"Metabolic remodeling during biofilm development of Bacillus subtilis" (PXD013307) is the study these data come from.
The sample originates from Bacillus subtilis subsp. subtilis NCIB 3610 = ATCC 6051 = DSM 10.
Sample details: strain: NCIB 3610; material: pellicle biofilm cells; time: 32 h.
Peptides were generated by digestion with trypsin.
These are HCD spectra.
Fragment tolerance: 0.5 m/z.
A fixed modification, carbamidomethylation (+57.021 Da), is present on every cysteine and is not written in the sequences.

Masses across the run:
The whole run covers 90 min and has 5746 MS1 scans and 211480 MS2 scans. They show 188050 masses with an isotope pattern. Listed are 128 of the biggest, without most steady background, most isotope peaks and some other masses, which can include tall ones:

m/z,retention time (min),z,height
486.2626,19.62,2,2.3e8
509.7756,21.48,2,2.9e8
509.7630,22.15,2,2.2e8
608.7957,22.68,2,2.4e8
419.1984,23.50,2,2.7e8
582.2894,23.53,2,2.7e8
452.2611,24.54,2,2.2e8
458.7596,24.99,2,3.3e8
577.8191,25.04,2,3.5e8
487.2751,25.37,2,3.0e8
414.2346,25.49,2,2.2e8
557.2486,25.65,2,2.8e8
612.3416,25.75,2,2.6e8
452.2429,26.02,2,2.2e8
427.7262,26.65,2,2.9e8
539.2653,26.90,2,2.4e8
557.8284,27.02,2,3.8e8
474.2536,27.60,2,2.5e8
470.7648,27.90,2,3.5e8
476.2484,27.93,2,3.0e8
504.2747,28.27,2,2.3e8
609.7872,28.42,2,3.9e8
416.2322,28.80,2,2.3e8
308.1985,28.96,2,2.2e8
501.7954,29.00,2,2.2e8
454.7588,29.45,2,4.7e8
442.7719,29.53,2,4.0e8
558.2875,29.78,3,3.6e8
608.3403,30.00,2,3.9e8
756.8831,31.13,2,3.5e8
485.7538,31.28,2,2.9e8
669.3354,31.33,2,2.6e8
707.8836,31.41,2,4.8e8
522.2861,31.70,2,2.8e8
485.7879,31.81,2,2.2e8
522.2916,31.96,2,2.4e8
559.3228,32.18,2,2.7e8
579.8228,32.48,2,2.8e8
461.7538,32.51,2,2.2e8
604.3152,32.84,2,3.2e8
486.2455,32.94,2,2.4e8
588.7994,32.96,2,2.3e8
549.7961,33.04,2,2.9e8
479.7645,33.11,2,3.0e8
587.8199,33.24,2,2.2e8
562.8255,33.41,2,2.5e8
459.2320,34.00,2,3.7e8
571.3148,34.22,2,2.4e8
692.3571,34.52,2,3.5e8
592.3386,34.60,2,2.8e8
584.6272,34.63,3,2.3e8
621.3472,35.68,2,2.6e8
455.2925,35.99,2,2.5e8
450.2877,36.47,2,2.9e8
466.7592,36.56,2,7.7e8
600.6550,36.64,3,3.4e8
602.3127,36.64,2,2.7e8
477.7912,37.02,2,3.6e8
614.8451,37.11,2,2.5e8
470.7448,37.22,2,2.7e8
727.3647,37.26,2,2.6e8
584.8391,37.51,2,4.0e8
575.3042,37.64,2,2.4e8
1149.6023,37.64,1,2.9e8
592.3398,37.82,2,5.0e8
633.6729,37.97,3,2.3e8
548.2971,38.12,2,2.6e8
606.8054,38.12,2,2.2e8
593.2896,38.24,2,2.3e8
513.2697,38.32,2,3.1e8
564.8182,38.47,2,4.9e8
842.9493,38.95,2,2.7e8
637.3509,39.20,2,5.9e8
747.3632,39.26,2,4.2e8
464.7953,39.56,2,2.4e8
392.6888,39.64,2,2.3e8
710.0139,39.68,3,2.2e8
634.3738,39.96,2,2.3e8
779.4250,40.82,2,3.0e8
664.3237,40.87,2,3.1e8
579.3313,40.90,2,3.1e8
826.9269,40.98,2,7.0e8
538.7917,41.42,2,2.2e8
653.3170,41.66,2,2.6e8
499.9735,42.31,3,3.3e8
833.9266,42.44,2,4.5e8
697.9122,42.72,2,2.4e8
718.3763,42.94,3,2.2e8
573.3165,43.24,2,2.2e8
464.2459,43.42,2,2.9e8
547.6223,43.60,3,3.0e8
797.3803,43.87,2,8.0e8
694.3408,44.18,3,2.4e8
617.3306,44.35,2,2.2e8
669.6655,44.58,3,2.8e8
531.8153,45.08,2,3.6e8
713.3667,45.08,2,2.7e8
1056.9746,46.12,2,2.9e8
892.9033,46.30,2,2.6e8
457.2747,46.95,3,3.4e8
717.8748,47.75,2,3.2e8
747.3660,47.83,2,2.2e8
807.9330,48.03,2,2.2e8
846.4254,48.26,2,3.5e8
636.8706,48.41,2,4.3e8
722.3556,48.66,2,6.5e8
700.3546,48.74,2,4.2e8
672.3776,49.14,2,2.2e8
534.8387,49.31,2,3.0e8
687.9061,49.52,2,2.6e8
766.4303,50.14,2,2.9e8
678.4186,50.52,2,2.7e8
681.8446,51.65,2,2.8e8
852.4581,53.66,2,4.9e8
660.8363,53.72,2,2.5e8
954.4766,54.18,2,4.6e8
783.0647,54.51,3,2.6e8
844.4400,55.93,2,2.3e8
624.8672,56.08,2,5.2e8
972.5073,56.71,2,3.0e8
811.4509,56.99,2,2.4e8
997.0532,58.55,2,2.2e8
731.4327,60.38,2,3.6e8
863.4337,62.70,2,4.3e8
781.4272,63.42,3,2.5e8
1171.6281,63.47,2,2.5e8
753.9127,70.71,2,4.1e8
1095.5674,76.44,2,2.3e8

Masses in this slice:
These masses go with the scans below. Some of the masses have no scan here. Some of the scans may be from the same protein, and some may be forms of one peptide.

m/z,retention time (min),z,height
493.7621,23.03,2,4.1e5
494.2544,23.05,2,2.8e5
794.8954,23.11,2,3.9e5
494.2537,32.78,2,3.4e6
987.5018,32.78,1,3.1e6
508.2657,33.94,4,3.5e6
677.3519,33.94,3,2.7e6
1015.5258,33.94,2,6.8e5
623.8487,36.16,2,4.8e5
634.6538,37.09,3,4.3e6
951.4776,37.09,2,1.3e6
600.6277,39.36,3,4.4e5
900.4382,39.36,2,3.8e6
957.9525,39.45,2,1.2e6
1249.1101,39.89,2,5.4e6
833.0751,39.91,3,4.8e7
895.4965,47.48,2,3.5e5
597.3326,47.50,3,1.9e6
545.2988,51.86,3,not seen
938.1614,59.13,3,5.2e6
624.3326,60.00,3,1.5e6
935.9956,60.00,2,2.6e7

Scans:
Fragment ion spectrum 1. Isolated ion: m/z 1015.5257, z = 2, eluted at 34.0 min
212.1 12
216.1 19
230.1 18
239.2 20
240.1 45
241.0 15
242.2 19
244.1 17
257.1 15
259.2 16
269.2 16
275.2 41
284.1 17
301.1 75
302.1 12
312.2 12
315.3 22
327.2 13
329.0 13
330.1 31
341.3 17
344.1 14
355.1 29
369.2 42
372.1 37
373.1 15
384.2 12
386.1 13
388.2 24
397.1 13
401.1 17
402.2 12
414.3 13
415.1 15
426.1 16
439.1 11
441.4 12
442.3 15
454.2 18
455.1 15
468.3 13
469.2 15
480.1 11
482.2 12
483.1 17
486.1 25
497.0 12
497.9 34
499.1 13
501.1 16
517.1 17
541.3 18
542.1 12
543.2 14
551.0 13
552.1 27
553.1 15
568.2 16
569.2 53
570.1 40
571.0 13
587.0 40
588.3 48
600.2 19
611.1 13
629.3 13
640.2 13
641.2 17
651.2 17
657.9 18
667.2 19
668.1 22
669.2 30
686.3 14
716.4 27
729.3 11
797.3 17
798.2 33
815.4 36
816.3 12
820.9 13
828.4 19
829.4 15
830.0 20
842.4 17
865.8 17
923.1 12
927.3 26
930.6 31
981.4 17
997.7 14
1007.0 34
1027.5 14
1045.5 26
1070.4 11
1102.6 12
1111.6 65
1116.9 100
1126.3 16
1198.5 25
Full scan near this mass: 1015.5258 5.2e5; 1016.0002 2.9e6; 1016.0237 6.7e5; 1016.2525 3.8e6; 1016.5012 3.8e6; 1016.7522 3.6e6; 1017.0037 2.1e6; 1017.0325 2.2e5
Assignment: ANDANTVEVADDVKAELKK 0.99
From: Swarming motility protein SwrC (swrC, O31501)
Peak assignments: 257.1 y_2-H2O, 275.2 y_2, 284.1 b_3-NH3, 301.1 b_3, 344.1 a_4, 355.1 b_4-NH3, 372.1 b_4, 388.2 y_3, 468.3 b_5-H2O, 469.2 b_5-NH3, 486.1 b_5, 517.1 y_4, 569.2 b_6-H2O, 587.0 b_6, 588.3 y_5, 669.2 b_7-NH3, 686.3 b_7, 716.4 y_6, 797.3 b_8-H2O, 798.2 b_8-NH3, 815.4 b_8 or y_7, 830.0 y_15 2+, 923.1 y_17 2+, 930.6 y_8, 1045.5 y_9, 1116.9 y_10

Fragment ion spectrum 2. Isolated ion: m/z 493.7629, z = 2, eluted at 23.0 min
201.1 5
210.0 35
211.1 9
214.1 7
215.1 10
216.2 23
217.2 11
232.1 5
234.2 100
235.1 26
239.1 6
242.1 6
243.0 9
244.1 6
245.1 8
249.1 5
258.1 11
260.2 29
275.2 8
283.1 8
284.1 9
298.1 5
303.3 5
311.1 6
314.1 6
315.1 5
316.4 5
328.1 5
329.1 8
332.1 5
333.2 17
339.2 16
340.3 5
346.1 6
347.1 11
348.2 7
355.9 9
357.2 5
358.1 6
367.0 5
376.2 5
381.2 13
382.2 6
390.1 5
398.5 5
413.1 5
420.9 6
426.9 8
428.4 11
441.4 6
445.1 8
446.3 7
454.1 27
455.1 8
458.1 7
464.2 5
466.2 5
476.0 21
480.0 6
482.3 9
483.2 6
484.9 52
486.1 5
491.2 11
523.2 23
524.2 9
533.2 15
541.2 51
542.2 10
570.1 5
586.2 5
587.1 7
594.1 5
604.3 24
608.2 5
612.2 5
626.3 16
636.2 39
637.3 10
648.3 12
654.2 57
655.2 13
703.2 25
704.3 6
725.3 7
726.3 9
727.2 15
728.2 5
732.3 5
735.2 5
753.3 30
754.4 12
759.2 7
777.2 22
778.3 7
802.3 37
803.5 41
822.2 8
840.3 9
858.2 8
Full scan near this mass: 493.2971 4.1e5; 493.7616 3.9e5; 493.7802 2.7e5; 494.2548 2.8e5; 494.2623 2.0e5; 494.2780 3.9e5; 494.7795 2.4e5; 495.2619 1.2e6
Assignment: QVE(-18.01)DSLVSK 0.50; else QVED(-18.01)SLVSK 0.25; else another sequence or form 0.25
From: Swarming motility protein SwrC (swrC, O31501), if the peptide is right
Peak assignments for the leading candidate: 210.0 b_2-H2O, 234.2 y_2, 311.1 a_3, 333.2 y_3, 339.2 b_3, 454.1 b_4, 455.1 b_4 iso1, 484.9 p-H2O 2+, 523.2 b_5-H2O, 533.2 y_5, 541.2 b_5, 542.2 b_5 iso1, 636.2 b_6-H2O, 648.3 y_6, 654.2 b_6, 655.2 b_6 iso1, 753.3 b_7, 754.4 b_7 iso1, 840.3 b_8, 858.2 y_8

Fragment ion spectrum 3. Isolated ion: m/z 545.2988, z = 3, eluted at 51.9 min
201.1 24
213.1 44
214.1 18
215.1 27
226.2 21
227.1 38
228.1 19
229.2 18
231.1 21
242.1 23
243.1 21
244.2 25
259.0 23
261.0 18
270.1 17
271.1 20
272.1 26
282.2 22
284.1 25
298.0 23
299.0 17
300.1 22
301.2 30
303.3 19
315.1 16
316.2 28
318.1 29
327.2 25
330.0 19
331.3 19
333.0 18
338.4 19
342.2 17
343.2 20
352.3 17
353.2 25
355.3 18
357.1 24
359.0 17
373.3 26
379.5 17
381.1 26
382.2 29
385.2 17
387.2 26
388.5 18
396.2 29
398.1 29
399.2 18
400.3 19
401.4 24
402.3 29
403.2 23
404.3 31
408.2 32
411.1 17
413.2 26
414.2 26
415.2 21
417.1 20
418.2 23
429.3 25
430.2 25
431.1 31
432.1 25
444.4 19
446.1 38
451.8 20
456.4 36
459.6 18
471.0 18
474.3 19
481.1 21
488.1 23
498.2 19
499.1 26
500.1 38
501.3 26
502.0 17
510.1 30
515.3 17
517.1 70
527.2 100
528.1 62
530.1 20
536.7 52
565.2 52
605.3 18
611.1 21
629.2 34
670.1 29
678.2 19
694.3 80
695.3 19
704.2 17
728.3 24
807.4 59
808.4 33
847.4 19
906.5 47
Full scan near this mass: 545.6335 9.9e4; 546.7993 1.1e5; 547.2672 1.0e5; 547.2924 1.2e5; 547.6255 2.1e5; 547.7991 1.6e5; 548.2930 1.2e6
Assignment: VVDDSIVVIENIYR 0.90
From: Swarming motility protein SwrC (swrC, O31501)
Peak assignments: 404.3 y_6 2+, 414.2 b_8 2+, 471.0 b_9 2+, 498.2 b_5-H2O, 565.2 y_4, 629.2 b_6, 694.3 y_5, 695.3 y_5 iso1, 728.3 b_7, 807.4 y_6, 808.4 y_6 iso1, 906.5 y_7

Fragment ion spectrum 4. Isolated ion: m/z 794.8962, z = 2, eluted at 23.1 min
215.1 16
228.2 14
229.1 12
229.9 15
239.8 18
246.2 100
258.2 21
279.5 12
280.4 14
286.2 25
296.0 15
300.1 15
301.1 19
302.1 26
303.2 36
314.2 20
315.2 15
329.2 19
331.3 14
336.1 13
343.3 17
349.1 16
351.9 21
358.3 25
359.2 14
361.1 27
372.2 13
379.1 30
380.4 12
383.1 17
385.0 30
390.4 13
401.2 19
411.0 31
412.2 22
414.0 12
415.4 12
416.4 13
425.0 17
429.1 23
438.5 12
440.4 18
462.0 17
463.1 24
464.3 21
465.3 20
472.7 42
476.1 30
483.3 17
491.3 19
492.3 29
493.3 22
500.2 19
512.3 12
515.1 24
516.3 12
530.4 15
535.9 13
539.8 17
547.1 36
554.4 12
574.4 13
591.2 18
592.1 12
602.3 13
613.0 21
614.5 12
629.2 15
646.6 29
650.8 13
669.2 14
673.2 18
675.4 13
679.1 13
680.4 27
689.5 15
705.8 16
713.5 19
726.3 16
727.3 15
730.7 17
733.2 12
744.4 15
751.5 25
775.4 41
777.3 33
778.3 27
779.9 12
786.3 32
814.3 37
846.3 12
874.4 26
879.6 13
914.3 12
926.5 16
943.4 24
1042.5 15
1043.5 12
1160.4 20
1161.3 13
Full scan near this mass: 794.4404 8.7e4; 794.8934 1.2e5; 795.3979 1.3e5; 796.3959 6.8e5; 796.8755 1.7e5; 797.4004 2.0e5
Assignment: KANDANTVEVADDVK 0.99
From: Swarming motility protein SwrC (swrC, O31501)
Peak assignments: 246.2 y_2, 286.2 a_3, 314.2 b_3, 361.1 y_3, 379.1 y_7-H2O 2+, 401.2 a_4, 411.0 b_4-H2O, 429.1 b_4, 476.1 y_4, 500.2 b_5, 547.1 y_5, 775.4 y_7, 786.3 p-H2O 2+, 814.3 b_8, 874.4 y_8, 943.4 b_9, 1042.5 b_10, 1043.5 b_10 iso1, 1160.4 y_11, 1161.3 y_11 iso1

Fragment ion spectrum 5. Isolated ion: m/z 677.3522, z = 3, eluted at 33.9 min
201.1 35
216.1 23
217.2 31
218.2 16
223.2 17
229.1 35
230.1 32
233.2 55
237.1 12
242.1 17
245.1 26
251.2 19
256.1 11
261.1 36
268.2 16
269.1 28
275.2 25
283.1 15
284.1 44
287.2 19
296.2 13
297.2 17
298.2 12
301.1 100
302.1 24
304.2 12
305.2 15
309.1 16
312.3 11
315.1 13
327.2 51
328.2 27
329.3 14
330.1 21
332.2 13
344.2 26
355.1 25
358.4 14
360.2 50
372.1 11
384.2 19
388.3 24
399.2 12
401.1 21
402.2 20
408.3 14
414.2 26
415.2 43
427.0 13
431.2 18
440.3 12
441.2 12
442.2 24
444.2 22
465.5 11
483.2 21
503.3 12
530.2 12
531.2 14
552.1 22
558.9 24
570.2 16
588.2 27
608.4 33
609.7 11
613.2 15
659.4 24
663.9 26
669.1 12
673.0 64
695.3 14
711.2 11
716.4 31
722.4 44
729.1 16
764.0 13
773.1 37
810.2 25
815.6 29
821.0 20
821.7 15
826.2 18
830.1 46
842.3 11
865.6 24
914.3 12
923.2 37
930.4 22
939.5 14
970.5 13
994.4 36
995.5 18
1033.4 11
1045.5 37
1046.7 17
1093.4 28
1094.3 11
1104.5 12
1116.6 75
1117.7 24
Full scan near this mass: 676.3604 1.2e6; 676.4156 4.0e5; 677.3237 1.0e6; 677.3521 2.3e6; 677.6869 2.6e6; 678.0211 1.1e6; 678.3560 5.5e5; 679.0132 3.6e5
Same neutral mass as scan 1, at another charge and at about the same time. Recurring here: that scan's y_2, y_3, y_6, y_8, y_9, y_10, y_15 2+ and y_17 2+.
Assignment: ANDANTVEVADDVKAELKK 0.99
From: Swarming motility protein SwrC (swrC, O31501)
Peak assignments: 275.2 y_2, 283.1 b_3-H2O, 284.1 b_3-NH3, 301.1 b_3, 355.1 b_4-NH3, 372.1 b_4, 388.3 y_3, 558.9 y_10 2+, 570.2 b_6-NH3, 608.4 b_12 2+ or y_11 2+, 673.0 y_12 2+, 716.4 y_6, 722.4 y_13 2+, 773.1 y_14 2+, 815.6 y_7, 830.1 y_15 2+, 865.6 y_16 2+, 923.2 y_17 2+, 930.4 y_8, 1045.5 y_9, 1046.7 y_9 iso1, 1116.6 y_10, 1117.7 y_10 iso1

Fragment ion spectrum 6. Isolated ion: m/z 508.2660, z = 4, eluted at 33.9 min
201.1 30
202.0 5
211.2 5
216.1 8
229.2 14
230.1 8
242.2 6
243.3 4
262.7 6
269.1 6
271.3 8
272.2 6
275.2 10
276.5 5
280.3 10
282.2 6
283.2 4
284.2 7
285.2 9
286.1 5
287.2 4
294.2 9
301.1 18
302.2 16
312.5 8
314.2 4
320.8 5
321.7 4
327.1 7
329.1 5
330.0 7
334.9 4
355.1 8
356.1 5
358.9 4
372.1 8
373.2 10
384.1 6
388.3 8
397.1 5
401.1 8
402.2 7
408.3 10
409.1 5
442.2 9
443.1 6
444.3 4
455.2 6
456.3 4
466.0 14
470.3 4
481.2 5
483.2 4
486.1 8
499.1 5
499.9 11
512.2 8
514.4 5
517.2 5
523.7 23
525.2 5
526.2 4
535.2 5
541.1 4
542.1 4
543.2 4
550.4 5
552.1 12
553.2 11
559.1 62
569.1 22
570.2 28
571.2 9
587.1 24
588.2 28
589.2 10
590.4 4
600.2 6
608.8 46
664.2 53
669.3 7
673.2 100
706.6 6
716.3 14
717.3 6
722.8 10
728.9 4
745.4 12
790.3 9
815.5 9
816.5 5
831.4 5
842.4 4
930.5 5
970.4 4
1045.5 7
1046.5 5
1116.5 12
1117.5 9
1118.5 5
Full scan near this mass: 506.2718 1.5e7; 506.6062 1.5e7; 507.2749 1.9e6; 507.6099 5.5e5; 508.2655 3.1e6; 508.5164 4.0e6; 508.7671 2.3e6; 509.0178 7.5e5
The same neutral mass as scan 5, at another charge and at about the same time. The peaks in common include scan 5's y_6, y_7, y_8, y_9, y_10, y_10 2+, y_12 2+ and y_13 2+.
Assignment: ANDANTVEVADDVKAELKK 0.99
From: Swarming motility protein SwrC (swrC, O31501)
Peak assignments: 275.2 y_2, 301.1 b_3, 372.1 b_4, 388.3 y_3, 408.3 y_7 2+ or b_8 2+, 466.0 y_8 2+, 486.1 b_5, 517.2 y_4, 523.7 y_9 2+, 559.1 y_10 2+, 569.1 b_6-H2O, 570.2 b_6-NH3 or y_5-H2O, 587.1 b_6, 588.2 y_5, 589.2 y_5 iso1, 673.2 y_12 2+, 716.3 y_6, 717.3 y_6 iso1, 722.8 y_13 2+, 815.5 y_7, 816.5 y_7 iso1, 930.5 y_8, 1045.5 y_9, 1046.5 y_9 iso1, 1116.5 y_10, 1117.5 y_10 iso1

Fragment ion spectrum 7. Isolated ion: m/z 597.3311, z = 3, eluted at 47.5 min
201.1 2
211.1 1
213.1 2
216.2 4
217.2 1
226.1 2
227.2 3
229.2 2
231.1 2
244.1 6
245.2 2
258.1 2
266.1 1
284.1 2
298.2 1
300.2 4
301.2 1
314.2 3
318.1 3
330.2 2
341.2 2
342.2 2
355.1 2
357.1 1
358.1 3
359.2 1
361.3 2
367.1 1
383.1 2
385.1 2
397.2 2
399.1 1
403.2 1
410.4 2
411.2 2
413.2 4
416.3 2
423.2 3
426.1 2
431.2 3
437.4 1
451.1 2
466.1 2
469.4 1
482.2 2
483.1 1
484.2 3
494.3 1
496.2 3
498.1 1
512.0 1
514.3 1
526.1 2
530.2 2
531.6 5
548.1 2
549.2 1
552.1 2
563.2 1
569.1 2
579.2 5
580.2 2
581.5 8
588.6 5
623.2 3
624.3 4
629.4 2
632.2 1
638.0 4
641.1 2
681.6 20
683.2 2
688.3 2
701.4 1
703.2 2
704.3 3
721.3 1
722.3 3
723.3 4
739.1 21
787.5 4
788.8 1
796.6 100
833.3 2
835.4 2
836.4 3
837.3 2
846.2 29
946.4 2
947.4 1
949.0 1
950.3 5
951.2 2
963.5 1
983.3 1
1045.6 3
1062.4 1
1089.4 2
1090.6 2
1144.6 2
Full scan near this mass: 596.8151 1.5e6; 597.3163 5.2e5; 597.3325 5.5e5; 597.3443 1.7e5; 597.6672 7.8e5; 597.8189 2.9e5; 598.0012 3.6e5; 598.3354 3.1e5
Assignment: VVDDSIVVIENIYRR 0.99
From: Swarming motility protein SwrC (swrC, O31501)
Peak assignments: 581.5 y_9 2+, 638.0 y_10 2+, 681.6 y_11 2+, 739.1 y_12 2+, 796.6 y_13 2+, 846.2 y_14 2+

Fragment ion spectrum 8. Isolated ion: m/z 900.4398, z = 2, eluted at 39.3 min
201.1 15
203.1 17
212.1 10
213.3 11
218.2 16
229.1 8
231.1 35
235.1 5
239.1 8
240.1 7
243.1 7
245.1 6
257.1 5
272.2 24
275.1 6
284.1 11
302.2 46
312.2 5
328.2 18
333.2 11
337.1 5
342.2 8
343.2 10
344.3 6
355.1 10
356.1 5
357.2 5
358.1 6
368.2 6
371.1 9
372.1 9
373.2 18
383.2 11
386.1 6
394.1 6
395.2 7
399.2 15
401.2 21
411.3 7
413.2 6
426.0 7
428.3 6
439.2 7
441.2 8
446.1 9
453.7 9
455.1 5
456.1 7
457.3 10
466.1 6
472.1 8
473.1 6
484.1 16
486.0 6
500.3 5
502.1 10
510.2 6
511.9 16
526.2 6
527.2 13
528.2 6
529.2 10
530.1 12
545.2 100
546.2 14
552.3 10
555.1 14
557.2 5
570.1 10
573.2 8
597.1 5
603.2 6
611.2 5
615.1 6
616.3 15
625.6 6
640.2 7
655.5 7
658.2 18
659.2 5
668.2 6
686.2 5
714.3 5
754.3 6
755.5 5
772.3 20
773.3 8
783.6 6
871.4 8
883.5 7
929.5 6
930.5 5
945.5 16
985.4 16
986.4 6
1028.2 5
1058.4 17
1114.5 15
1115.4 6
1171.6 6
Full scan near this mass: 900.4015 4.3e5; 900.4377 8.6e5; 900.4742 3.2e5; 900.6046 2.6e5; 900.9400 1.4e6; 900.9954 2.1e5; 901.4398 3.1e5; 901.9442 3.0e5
Assignment: TEAAEALENVNLPDDAK 0.99
From: Swarming motility protein SwrC (swrC, O31501)
Peak assignments: 201.1 y_2-NH3, 203.1 a_2, 218.2 y_2, 231.1 b_2, 284.1 b_3-H2O, 302.2 b_3, 333.2 y_3, 355.1 b_4-H2O, 373.2 b_4, 484.1 b_5-H2O, 502.1 b_5, 527.2 y_5-H2O, 545.2 y_5, 546.2 y_5 iso1, 555.1 b_6-H2O, 573.2 b_6, 658.2 y_6, 659.2 y_6 iso1, 668.2 b_7-H2O, 686.2 b_7, 754.3 y_7-H2O, 772.3 y_7, 773.3 y_7 iso1, 871.4 y_8, 929.5 b_9, 985.4 y_9, 986.4 y_9 iso1, 1114.5 y_10, 1115.4 y_10 iso1

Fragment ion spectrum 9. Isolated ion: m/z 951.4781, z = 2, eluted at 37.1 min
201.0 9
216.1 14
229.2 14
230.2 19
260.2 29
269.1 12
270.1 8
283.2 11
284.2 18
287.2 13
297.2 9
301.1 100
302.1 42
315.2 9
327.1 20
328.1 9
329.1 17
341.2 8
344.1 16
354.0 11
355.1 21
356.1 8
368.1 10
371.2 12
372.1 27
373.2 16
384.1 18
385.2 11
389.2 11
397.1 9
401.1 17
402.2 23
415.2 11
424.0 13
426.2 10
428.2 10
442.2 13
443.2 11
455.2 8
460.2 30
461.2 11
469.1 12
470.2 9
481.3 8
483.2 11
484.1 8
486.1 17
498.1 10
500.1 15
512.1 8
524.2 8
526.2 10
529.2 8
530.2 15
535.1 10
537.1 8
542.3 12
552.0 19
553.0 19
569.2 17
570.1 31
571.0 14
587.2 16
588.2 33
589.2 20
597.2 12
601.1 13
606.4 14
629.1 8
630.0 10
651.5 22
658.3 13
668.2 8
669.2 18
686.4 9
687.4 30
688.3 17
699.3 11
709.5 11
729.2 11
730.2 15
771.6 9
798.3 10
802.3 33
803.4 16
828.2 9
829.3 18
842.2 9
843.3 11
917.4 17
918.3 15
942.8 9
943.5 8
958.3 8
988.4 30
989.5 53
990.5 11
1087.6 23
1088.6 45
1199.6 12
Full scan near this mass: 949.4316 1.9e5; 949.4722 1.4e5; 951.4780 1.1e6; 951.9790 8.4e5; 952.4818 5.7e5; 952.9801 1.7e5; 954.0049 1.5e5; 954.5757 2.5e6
Against scan 5, the neutral mass is about 128.09 Da lighter. The peaks in common include scan 5's b_3 and b_4. Moved by the same mass: that scan's y_3 to 260.2 (y_2 here), y_6 to 588.2 (y_5 here), y_7 to 687.4 (y_6 here), y_8 to 802.3 (y_7 here), y_9 to 917.4 (y_8 here).
Assignment: ANDANTVEVADDVKAELK 0.99
From: Swarming motility protein SwrC (swrC, O31501)
Peak assignments: 260.2 y_2, 283.2 b_3-H2O, 284.2 b_3-NH3, 301.1 b_3, 344.1 a_4, 355.1 b_4-NH3, 371.2 y_3-H2O, 372.1 b_4, 389.2 y_3, 442.2 y_4-H2O, 460.2 y_4, 461.2 y_4 iso1, 469.1 b_5-NH3, 486.1 b_5, 569.2 b_6-H2O, 570.1 b_6-NH3, 571.0 b_6-NH3 iso1, 587.2 b_6, 588.2 y_5, 658.3 y_12 2+ or a_7, 668.2 b_7-H2O, 669.2 b_7-NH3, 686.4 b_7, 687.4 y_6, 688.3 y_6 iso1, 798.3 b_8-NH3, 802.3 y_7, 803.4 y_7 iso1, 917.4 y_8, 1087.6 y_10, 1199.6 y_11-NH3

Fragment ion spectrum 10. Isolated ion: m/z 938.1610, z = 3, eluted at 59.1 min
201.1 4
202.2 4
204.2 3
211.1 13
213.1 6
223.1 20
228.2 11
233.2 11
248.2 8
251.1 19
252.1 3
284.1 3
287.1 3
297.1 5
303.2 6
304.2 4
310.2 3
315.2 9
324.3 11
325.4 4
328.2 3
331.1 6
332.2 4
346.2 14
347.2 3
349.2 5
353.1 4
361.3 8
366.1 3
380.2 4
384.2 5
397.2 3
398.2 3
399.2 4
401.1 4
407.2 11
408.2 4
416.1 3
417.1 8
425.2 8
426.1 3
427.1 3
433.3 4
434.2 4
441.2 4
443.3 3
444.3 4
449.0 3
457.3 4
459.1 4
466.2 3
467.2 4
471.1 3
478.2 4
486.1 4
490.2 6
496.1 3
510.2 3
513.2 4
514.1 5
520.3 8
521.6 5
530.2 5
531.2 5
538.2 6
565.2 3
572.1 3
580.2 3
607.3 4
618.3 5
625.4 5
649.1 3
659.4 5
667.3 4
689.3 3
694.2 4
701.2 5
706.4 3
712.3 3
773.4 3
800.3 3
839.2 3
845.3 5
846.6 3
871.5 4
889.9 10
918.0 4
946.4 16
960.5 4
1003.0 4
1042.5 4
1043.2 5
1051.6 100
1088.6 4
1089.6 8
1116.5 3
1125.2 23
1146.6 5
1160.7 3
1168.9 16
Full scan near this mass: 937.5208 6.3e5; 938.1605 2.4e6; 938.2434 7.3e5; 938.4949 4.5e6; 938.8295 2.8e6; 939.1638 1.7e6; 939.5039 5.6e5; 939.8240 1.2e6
Assignment: YSLNSFPILTLSVSSDKDNLQELTK 0.99
From: Swarming motility protein SwrC (swrC, O31501)
Peak assignments: 223.1 a_2, 233.2 b_2-H2O, 248.2 y_2, 251.1 b_2, 346.2 b_3-H2O, 361.3 y_3, 478.2 b_4, 490.2 y_4, 618.3 y_5, 712.3 b_6, 889.9 y_16 2+, 946.4 y_17 2+, 960.5 y_8, 1088.6 y_9

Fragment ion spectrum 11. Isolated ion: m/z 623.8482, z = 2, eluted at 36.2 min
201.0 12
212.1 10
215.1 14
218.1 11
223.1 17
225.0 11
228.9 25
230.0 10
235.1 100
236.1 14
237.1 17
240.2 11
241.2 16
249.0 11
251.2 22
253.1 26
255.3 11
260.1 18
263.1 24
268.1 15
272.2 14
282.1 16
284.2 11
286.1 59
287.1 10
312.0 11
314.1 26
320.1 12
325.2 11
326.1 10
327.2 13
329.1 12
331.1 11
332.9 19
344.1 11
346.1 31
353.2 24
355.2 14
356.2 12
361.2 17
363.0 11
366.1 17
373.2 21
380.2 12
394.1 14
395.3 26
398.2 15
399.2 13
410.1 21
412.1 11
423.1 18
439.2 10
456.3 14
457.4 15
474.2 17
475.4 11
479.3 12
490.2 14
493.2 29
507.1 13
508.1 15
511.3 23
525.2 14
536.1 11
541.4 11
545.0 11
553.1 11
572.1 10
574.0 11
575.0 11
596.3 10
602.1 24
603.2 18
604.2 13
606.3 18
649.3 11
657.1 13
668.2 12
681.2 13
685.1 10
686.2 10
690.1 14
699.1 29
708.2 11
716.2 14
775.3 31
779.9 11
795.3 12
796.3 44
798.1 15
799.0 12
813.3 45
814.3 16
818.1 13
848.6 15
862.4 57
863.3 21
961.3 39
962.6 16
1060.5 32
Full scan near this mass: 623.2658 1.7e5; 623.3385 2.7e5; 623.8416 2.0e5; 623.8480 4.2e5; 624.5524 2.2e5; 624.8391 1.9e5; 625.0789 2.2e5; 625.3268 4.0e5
Assignment: SVVVSGDIETIK 0.99
From: Swarming motility protein SwrC (swrC, O31501)
Peak assignments: 260.1 y_2, 268.1 b_3-H2O, 286.1 b_3, 344.1 y_3-NH3, 361.2 y_3, 490.2 y_4, 511.3 b_6-H2O, 775.3 y_7, 862.4 y_8, 863.3 y_8 iso1, 961.3 y_9, 1060.5 y_10

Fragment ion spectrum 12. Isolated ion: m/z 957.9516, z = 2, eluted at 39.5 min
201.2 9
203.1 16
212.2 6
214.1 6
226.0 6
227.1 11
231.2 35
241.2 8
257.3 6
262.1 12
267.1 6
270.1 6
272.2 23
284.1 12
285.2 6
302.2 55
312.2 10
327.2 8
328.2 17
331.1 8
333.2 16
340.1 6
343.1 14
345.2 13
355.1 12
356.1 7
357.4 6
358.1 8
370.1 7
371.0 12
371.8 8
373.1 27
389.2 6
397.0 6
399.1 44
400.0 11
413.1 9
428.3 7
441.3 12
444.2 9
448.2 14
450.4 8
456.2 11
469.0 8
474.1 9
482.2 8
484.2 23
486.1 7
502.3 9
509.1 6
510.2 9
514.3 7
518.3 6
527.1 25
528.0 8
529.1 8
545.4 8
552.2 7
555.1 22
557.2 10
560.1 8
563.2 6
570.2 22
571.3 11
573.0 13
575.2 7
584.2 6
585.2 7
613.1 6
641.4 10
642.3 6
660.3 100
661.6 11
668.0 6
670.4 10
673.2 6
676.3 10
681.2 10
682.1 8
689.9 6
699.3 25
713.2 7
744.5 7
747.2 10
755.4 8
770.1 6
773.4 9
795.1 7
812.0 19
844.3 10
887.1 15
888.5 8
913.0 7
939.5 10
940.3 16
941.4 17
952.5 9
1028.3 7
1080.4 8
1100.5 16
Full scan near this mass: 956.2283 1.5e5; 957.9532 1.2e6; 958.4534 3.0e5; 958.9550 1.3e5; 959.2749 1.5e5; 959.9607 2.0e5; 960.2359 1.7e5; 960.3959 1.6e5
Relative to scan 8, this peptide measures about 115.02 Da heavier. The peaks in common include scan 8's b_2, b_3, b_4 and b_5. Moved by the same mass: that scan's y_2 to 333.2 (y_3 here), y_3 to 448.2 (y_4 here), y_5 to 660.3 (y_6 here), y_6 to 773.4 (y_7 here), y_9 to 1100.5 (y_10 here).
Assignment: TEAAEALENVNLPDDAKD 0.99
From: Swarming motility protein SwrC (swrC, O31501)
Peak assignments: 203.1 a_2, 231.2 b_2, 262.1 y_2, 284.1 b_3-H2O, 302.2 b_3, 333.2 y_3, 345.2 a_4, 355.1 b_4-H2O, 373.1 b_4, 448.2 y_4, 474.1 a_5, 484.2 b_5-H2O, 502.3 b_5, 563.2 y_5, 660.3 y_6, 755.4 y_7-H2O, 773.4 y_7, 1100.5 y_10

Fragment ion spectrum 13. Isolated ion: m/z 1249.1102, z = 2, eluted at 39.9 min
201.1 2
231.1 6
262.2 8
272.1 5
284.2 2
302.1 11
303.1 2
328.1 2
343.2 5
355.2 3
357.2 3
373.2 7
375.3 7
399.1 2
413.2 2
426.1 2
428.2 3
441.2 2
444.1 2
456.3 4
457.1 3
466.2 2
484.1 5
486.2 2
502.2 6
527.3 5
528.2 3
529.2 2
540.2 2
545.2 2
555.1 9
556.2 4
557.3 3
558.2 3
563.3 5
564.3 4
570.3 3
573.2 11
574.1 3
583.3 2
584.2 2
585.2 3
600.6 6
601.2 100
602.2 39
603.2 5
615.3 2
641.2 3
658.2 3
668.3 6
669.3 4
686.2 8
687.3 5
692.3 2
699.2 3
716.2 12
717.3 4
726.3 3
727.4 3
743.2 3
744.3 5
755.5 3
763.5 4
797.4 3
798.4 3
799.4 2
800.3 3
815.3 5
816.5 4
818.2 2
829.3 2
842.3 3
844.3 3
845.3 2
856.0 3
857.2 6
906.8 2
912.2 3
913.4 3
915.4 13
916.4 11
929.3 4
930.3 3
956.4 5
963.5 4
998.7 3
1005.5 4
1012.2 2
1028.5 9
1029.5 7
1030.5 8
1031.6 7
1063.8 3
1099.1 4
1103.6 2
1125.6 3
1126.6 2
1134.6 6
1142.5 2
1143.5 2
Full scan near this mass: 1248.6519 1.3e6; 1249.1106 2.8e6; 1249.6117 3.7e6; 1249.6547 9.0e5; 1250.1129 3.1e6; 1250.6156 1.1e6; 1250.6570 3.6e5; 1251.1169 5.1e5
Against scan 12, this peptide measures about 582.32 Da heavier. Recurring here: scan 12's b_2, b_3, b_4 and b_5. Shifted by that mass: that scan's y_3 to 915.4 (y_8 here), y_4 to 1030.5 (y_9 here).
Assignment: TEAAEALENVNLPDDAKDPEISR 0.99
From: Swarming motility protein SwrC (swrC, O31501)
Peak assignments: 231.1 b_2, 262.2 y_2, 284.2 b_3-H2O, 302.1 b_3, 355.2 b_4-H2O, 357.2 y_3-H2O, 373.2 b_4, 375.3 y_3, 484.1 b_5-H2O, 486.2 y_4-H2O, 502.2 b_5, 545.2 a_6, 555.1 b_6-H2O, 556.2 b_6-H2O iso1, 573.2 b_6, 574.1 b_6 iso1, 583.3 y_5-H2O, 584.2 y_5-NH3, 601.2 y_5, 602.2 y_5 iso1, 668.3 b_7-H2O, 686.2 b_7, 716.2 y_6, 717.3 y_6 iso1, 797.4 b_8-H2O, 815.3 b_8, 915.4 y_8, 1028.5 b_10, 1029.5 b_10 iso1, 1030.5 y_9, 1031.6 y_9 iso1, 1142.5 b_11

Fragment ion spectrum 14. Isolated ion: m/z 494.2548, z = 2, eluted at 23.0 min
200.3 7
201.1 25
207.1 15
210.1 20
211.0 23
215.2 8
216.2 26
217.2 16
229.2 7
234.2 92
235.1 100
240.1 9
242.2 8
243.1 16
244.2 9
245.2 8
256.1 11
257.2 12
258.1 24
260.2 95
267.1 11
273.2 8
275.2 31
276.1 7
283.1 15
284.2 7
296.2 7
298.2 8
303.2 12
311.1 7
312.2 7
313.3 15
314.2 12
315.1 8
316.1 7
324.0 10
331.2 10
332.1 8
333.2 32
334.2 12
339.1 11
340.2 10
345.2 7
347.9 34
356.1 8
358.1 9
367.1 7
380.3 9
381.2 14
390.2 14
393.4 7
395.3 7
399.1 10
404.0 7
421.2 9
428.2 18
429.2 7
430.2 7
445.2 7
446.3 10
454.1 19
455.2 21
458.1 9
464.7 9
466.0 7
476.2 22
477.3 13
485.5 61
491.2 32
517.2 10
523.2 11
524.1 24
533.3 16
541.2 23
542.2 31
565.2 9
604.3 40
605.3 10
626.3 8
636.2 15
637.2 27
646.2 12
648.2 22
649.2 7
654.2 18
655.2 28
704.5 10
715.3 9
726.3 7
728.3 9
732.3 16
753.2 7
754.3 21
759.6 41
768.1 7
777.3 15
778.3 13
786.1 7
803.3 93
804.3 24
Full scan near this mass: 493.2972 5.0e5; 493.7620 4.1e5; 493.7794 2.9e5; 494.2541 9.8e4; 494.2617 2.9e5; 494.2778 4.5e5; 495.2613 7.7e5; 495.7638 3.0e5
Assignment: (-17.03)-QVEDSLVSK 0.99
From: Swarming motility protein SwrC (swrC, O31501)
Peak assignments: 211.0 b_2, 234.2 y_2, 333.2 y_3, 446.3 y_4, 455.2 b_4, 485.5 p-H2O 2+, 533.3 y_5, 542.2 b_5, 637.2 b_6-H2O, 655.2 b_6, 754.3 b_7, 777.3 y_7

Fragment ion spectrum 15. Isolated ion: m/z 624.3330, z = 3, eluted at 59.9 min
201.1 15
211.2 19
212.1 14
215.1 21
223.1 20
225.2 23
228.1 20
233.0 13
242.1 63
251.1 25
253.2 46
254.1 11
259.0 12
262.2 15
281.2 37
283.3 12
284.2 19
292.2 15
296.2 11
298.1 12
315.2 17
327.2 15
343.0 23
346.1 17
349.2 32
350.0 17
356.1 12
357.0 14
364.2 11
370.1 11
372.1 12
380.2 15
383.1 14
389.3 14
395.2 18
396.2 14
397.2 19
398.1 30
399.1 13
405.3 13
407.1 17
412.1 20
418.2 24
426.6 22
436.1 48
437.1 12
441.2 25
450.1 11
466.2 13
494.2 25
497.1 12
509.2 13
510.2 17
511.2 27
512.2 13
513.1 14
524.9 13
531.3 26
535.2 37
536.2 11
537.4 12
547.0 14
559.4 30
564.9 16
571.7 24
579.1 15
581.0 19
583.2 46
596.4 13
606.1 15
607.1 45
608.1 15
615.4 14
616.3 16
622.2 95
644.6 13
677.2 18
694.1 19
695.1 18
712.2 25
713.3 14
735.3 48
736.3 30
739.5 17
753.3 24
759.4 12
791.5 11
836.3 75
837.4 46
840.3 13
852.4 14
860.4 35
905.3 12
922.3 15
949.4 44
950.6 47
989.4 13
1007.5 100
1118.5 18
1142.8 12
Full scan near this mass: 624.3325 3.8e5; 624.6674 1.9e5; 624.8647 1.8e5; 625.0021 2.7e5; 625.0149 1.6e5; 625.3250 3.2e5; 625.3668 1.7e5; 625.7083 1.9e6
Assignment: YSLNSFPILTLSVSSDK 0.99
From: Swarming motility protein SwrC (swrC, O31501)
Peak assignments: 233.0 b_2-H2O, 262.2 y_2, 346.1 b_3-H2O, 349.2 y_3, 364.2 b_3, 436.1 y_4, 437.1 y_4 iso1, 535.2 y_5, 536.2 y_5 iso1, 622.2 y_6, 712.2 b_6, 713.3 b_6 iso1, 735.3 y_7, 836.3 y_8, 837.4 y_8 iso1, 922.3 b_8, 949.4 y_9, 1118.5 b_10-H2O

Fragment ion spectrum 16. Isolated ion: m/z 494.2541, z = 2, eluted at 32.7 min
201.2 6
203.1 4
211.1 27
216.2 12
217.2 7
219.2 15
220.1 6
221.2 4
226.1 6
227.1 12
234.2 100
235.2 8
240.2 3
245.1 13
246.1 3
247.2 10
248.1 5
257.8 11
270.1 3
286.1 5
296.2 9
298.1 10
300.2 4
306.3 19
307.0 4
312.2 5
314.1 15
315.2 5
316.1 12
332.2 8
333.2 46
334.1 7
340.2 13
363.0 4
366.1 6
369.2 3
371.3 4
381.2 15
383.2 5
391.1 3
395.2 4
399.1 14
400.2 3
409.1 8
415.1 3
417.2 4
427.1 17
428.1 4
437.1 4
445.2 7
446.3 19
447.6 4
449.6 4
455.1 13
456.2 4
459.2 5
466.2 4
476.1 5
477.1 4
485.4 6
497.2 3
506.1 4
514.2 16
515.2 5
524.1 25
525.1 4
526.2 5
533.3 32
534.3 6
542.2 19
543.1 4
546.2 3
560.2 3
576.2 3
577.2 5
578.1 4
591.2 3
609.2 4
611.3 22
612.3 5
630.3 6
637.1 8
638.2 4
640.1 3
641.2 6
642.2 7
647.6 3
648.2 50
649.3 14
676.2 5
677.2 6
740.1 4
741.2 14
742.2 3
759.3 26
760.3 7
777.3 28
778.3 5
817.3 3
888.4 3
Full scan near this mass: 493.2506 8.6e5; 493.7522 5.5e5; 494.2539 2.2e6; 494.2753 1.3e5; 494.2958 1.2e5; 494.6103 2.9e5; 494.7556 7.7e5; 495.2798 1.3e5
Same precursor as scan 14, but 10 min later. The peaks in common include scan 14's b_2, b_4, b_5, y_2, y_3, y_4, y_5 and y_7.
Assignment: (-17.03)-QVEDSLVSK 0.99
From: Swarming motility protein SwrC (swrC, O31501)
Peak assignments: 211.1 b_2, 216.2 y_2-H2O, 234.2 y_2, 312.2 a_3, 333.2 y_3, 340.2 b_3, 446.3 y_4, 455.1 b_4, 456.2 b_4 iso1, 524.1 b_5-H2O, 533.3 y_5, 534.3 y_5 iso1, 542.2 b_5, 543.1 b_5 iso1, 630.3 y_6-H2O, 648.2 y_6, 649.3 y_6 iso1, 777.3 y_7, 778.3 y_7 iso1

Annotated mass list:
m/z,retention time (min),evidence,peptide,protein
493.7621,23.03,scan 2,QVE(-18.01)DSLVSK (uncertain),"swrC, if the peptide is right"
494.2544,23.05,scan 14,(-17.03)-QVEDSLVSK,swrC
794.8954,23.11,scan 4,KANDANTVEVADDVK,swrC
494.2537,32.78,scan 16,(-17.03)-QVEDSLVSK,swrC
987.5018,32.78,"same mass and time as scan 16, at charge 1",(-17.03)-QVEDSLVSK,swrC
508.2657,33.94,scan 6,ANDANTVEVADDVKAELKK,swrC
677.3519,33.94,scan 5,ANDANTVEVADDVKAELKK,swrC
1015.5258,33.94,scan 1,ANDANTVEVADDVKAELKK,swrC
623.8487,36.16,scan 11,SVVVSGDIETIK,swrC
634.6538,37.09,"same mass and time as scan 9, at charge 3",ANDANTVEVADDVKAELK,swrC
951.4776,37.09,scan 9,ANDANTVEVADDVKAELK,swrC
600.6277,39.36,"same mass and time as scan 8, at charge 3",TEAAEALENVNLPDDAK,swrC
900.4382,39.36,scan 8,TEAAEALENVNLPDDAK,swrC
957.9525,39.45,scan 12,TEAAEALENVNLPDDAKD,swrC
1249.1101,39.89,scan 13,TEAAEALENVNLPDDAKDPEISR,swrC
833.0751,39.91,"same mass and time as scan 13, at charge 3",TEAAEALENVNLPDDAKDPEISR,swrC
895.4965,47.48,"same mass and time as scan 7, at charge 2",VVDDSIVVIENIYRR,swrC
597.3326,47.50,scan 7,VVDDSIVVIENIYRR,swrC
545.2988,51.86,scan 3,VVDDSIVVIENIYR,swrC
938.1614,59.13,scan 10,YSLNSFPILTLSVSSDKDNLQELTK,swrC
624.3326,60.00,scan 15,YSLNSFPILTLSVSSDK,swrC
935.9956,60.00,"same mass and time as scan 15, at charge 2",YSLNSFPILTLSVSSDK,swrC

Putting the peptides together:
- Scans 1, 3, 4, 5, 6, 7, 8, 9, 10, 11, 12, 13, 14, 15 and 16: 12 peptides of Swarming motility protein SwrC (swrC, O31501). These scans cover residues 107-163, 226-237, 320-339 and 431-445 of its 1052 residues. Scan 2 may belong here too.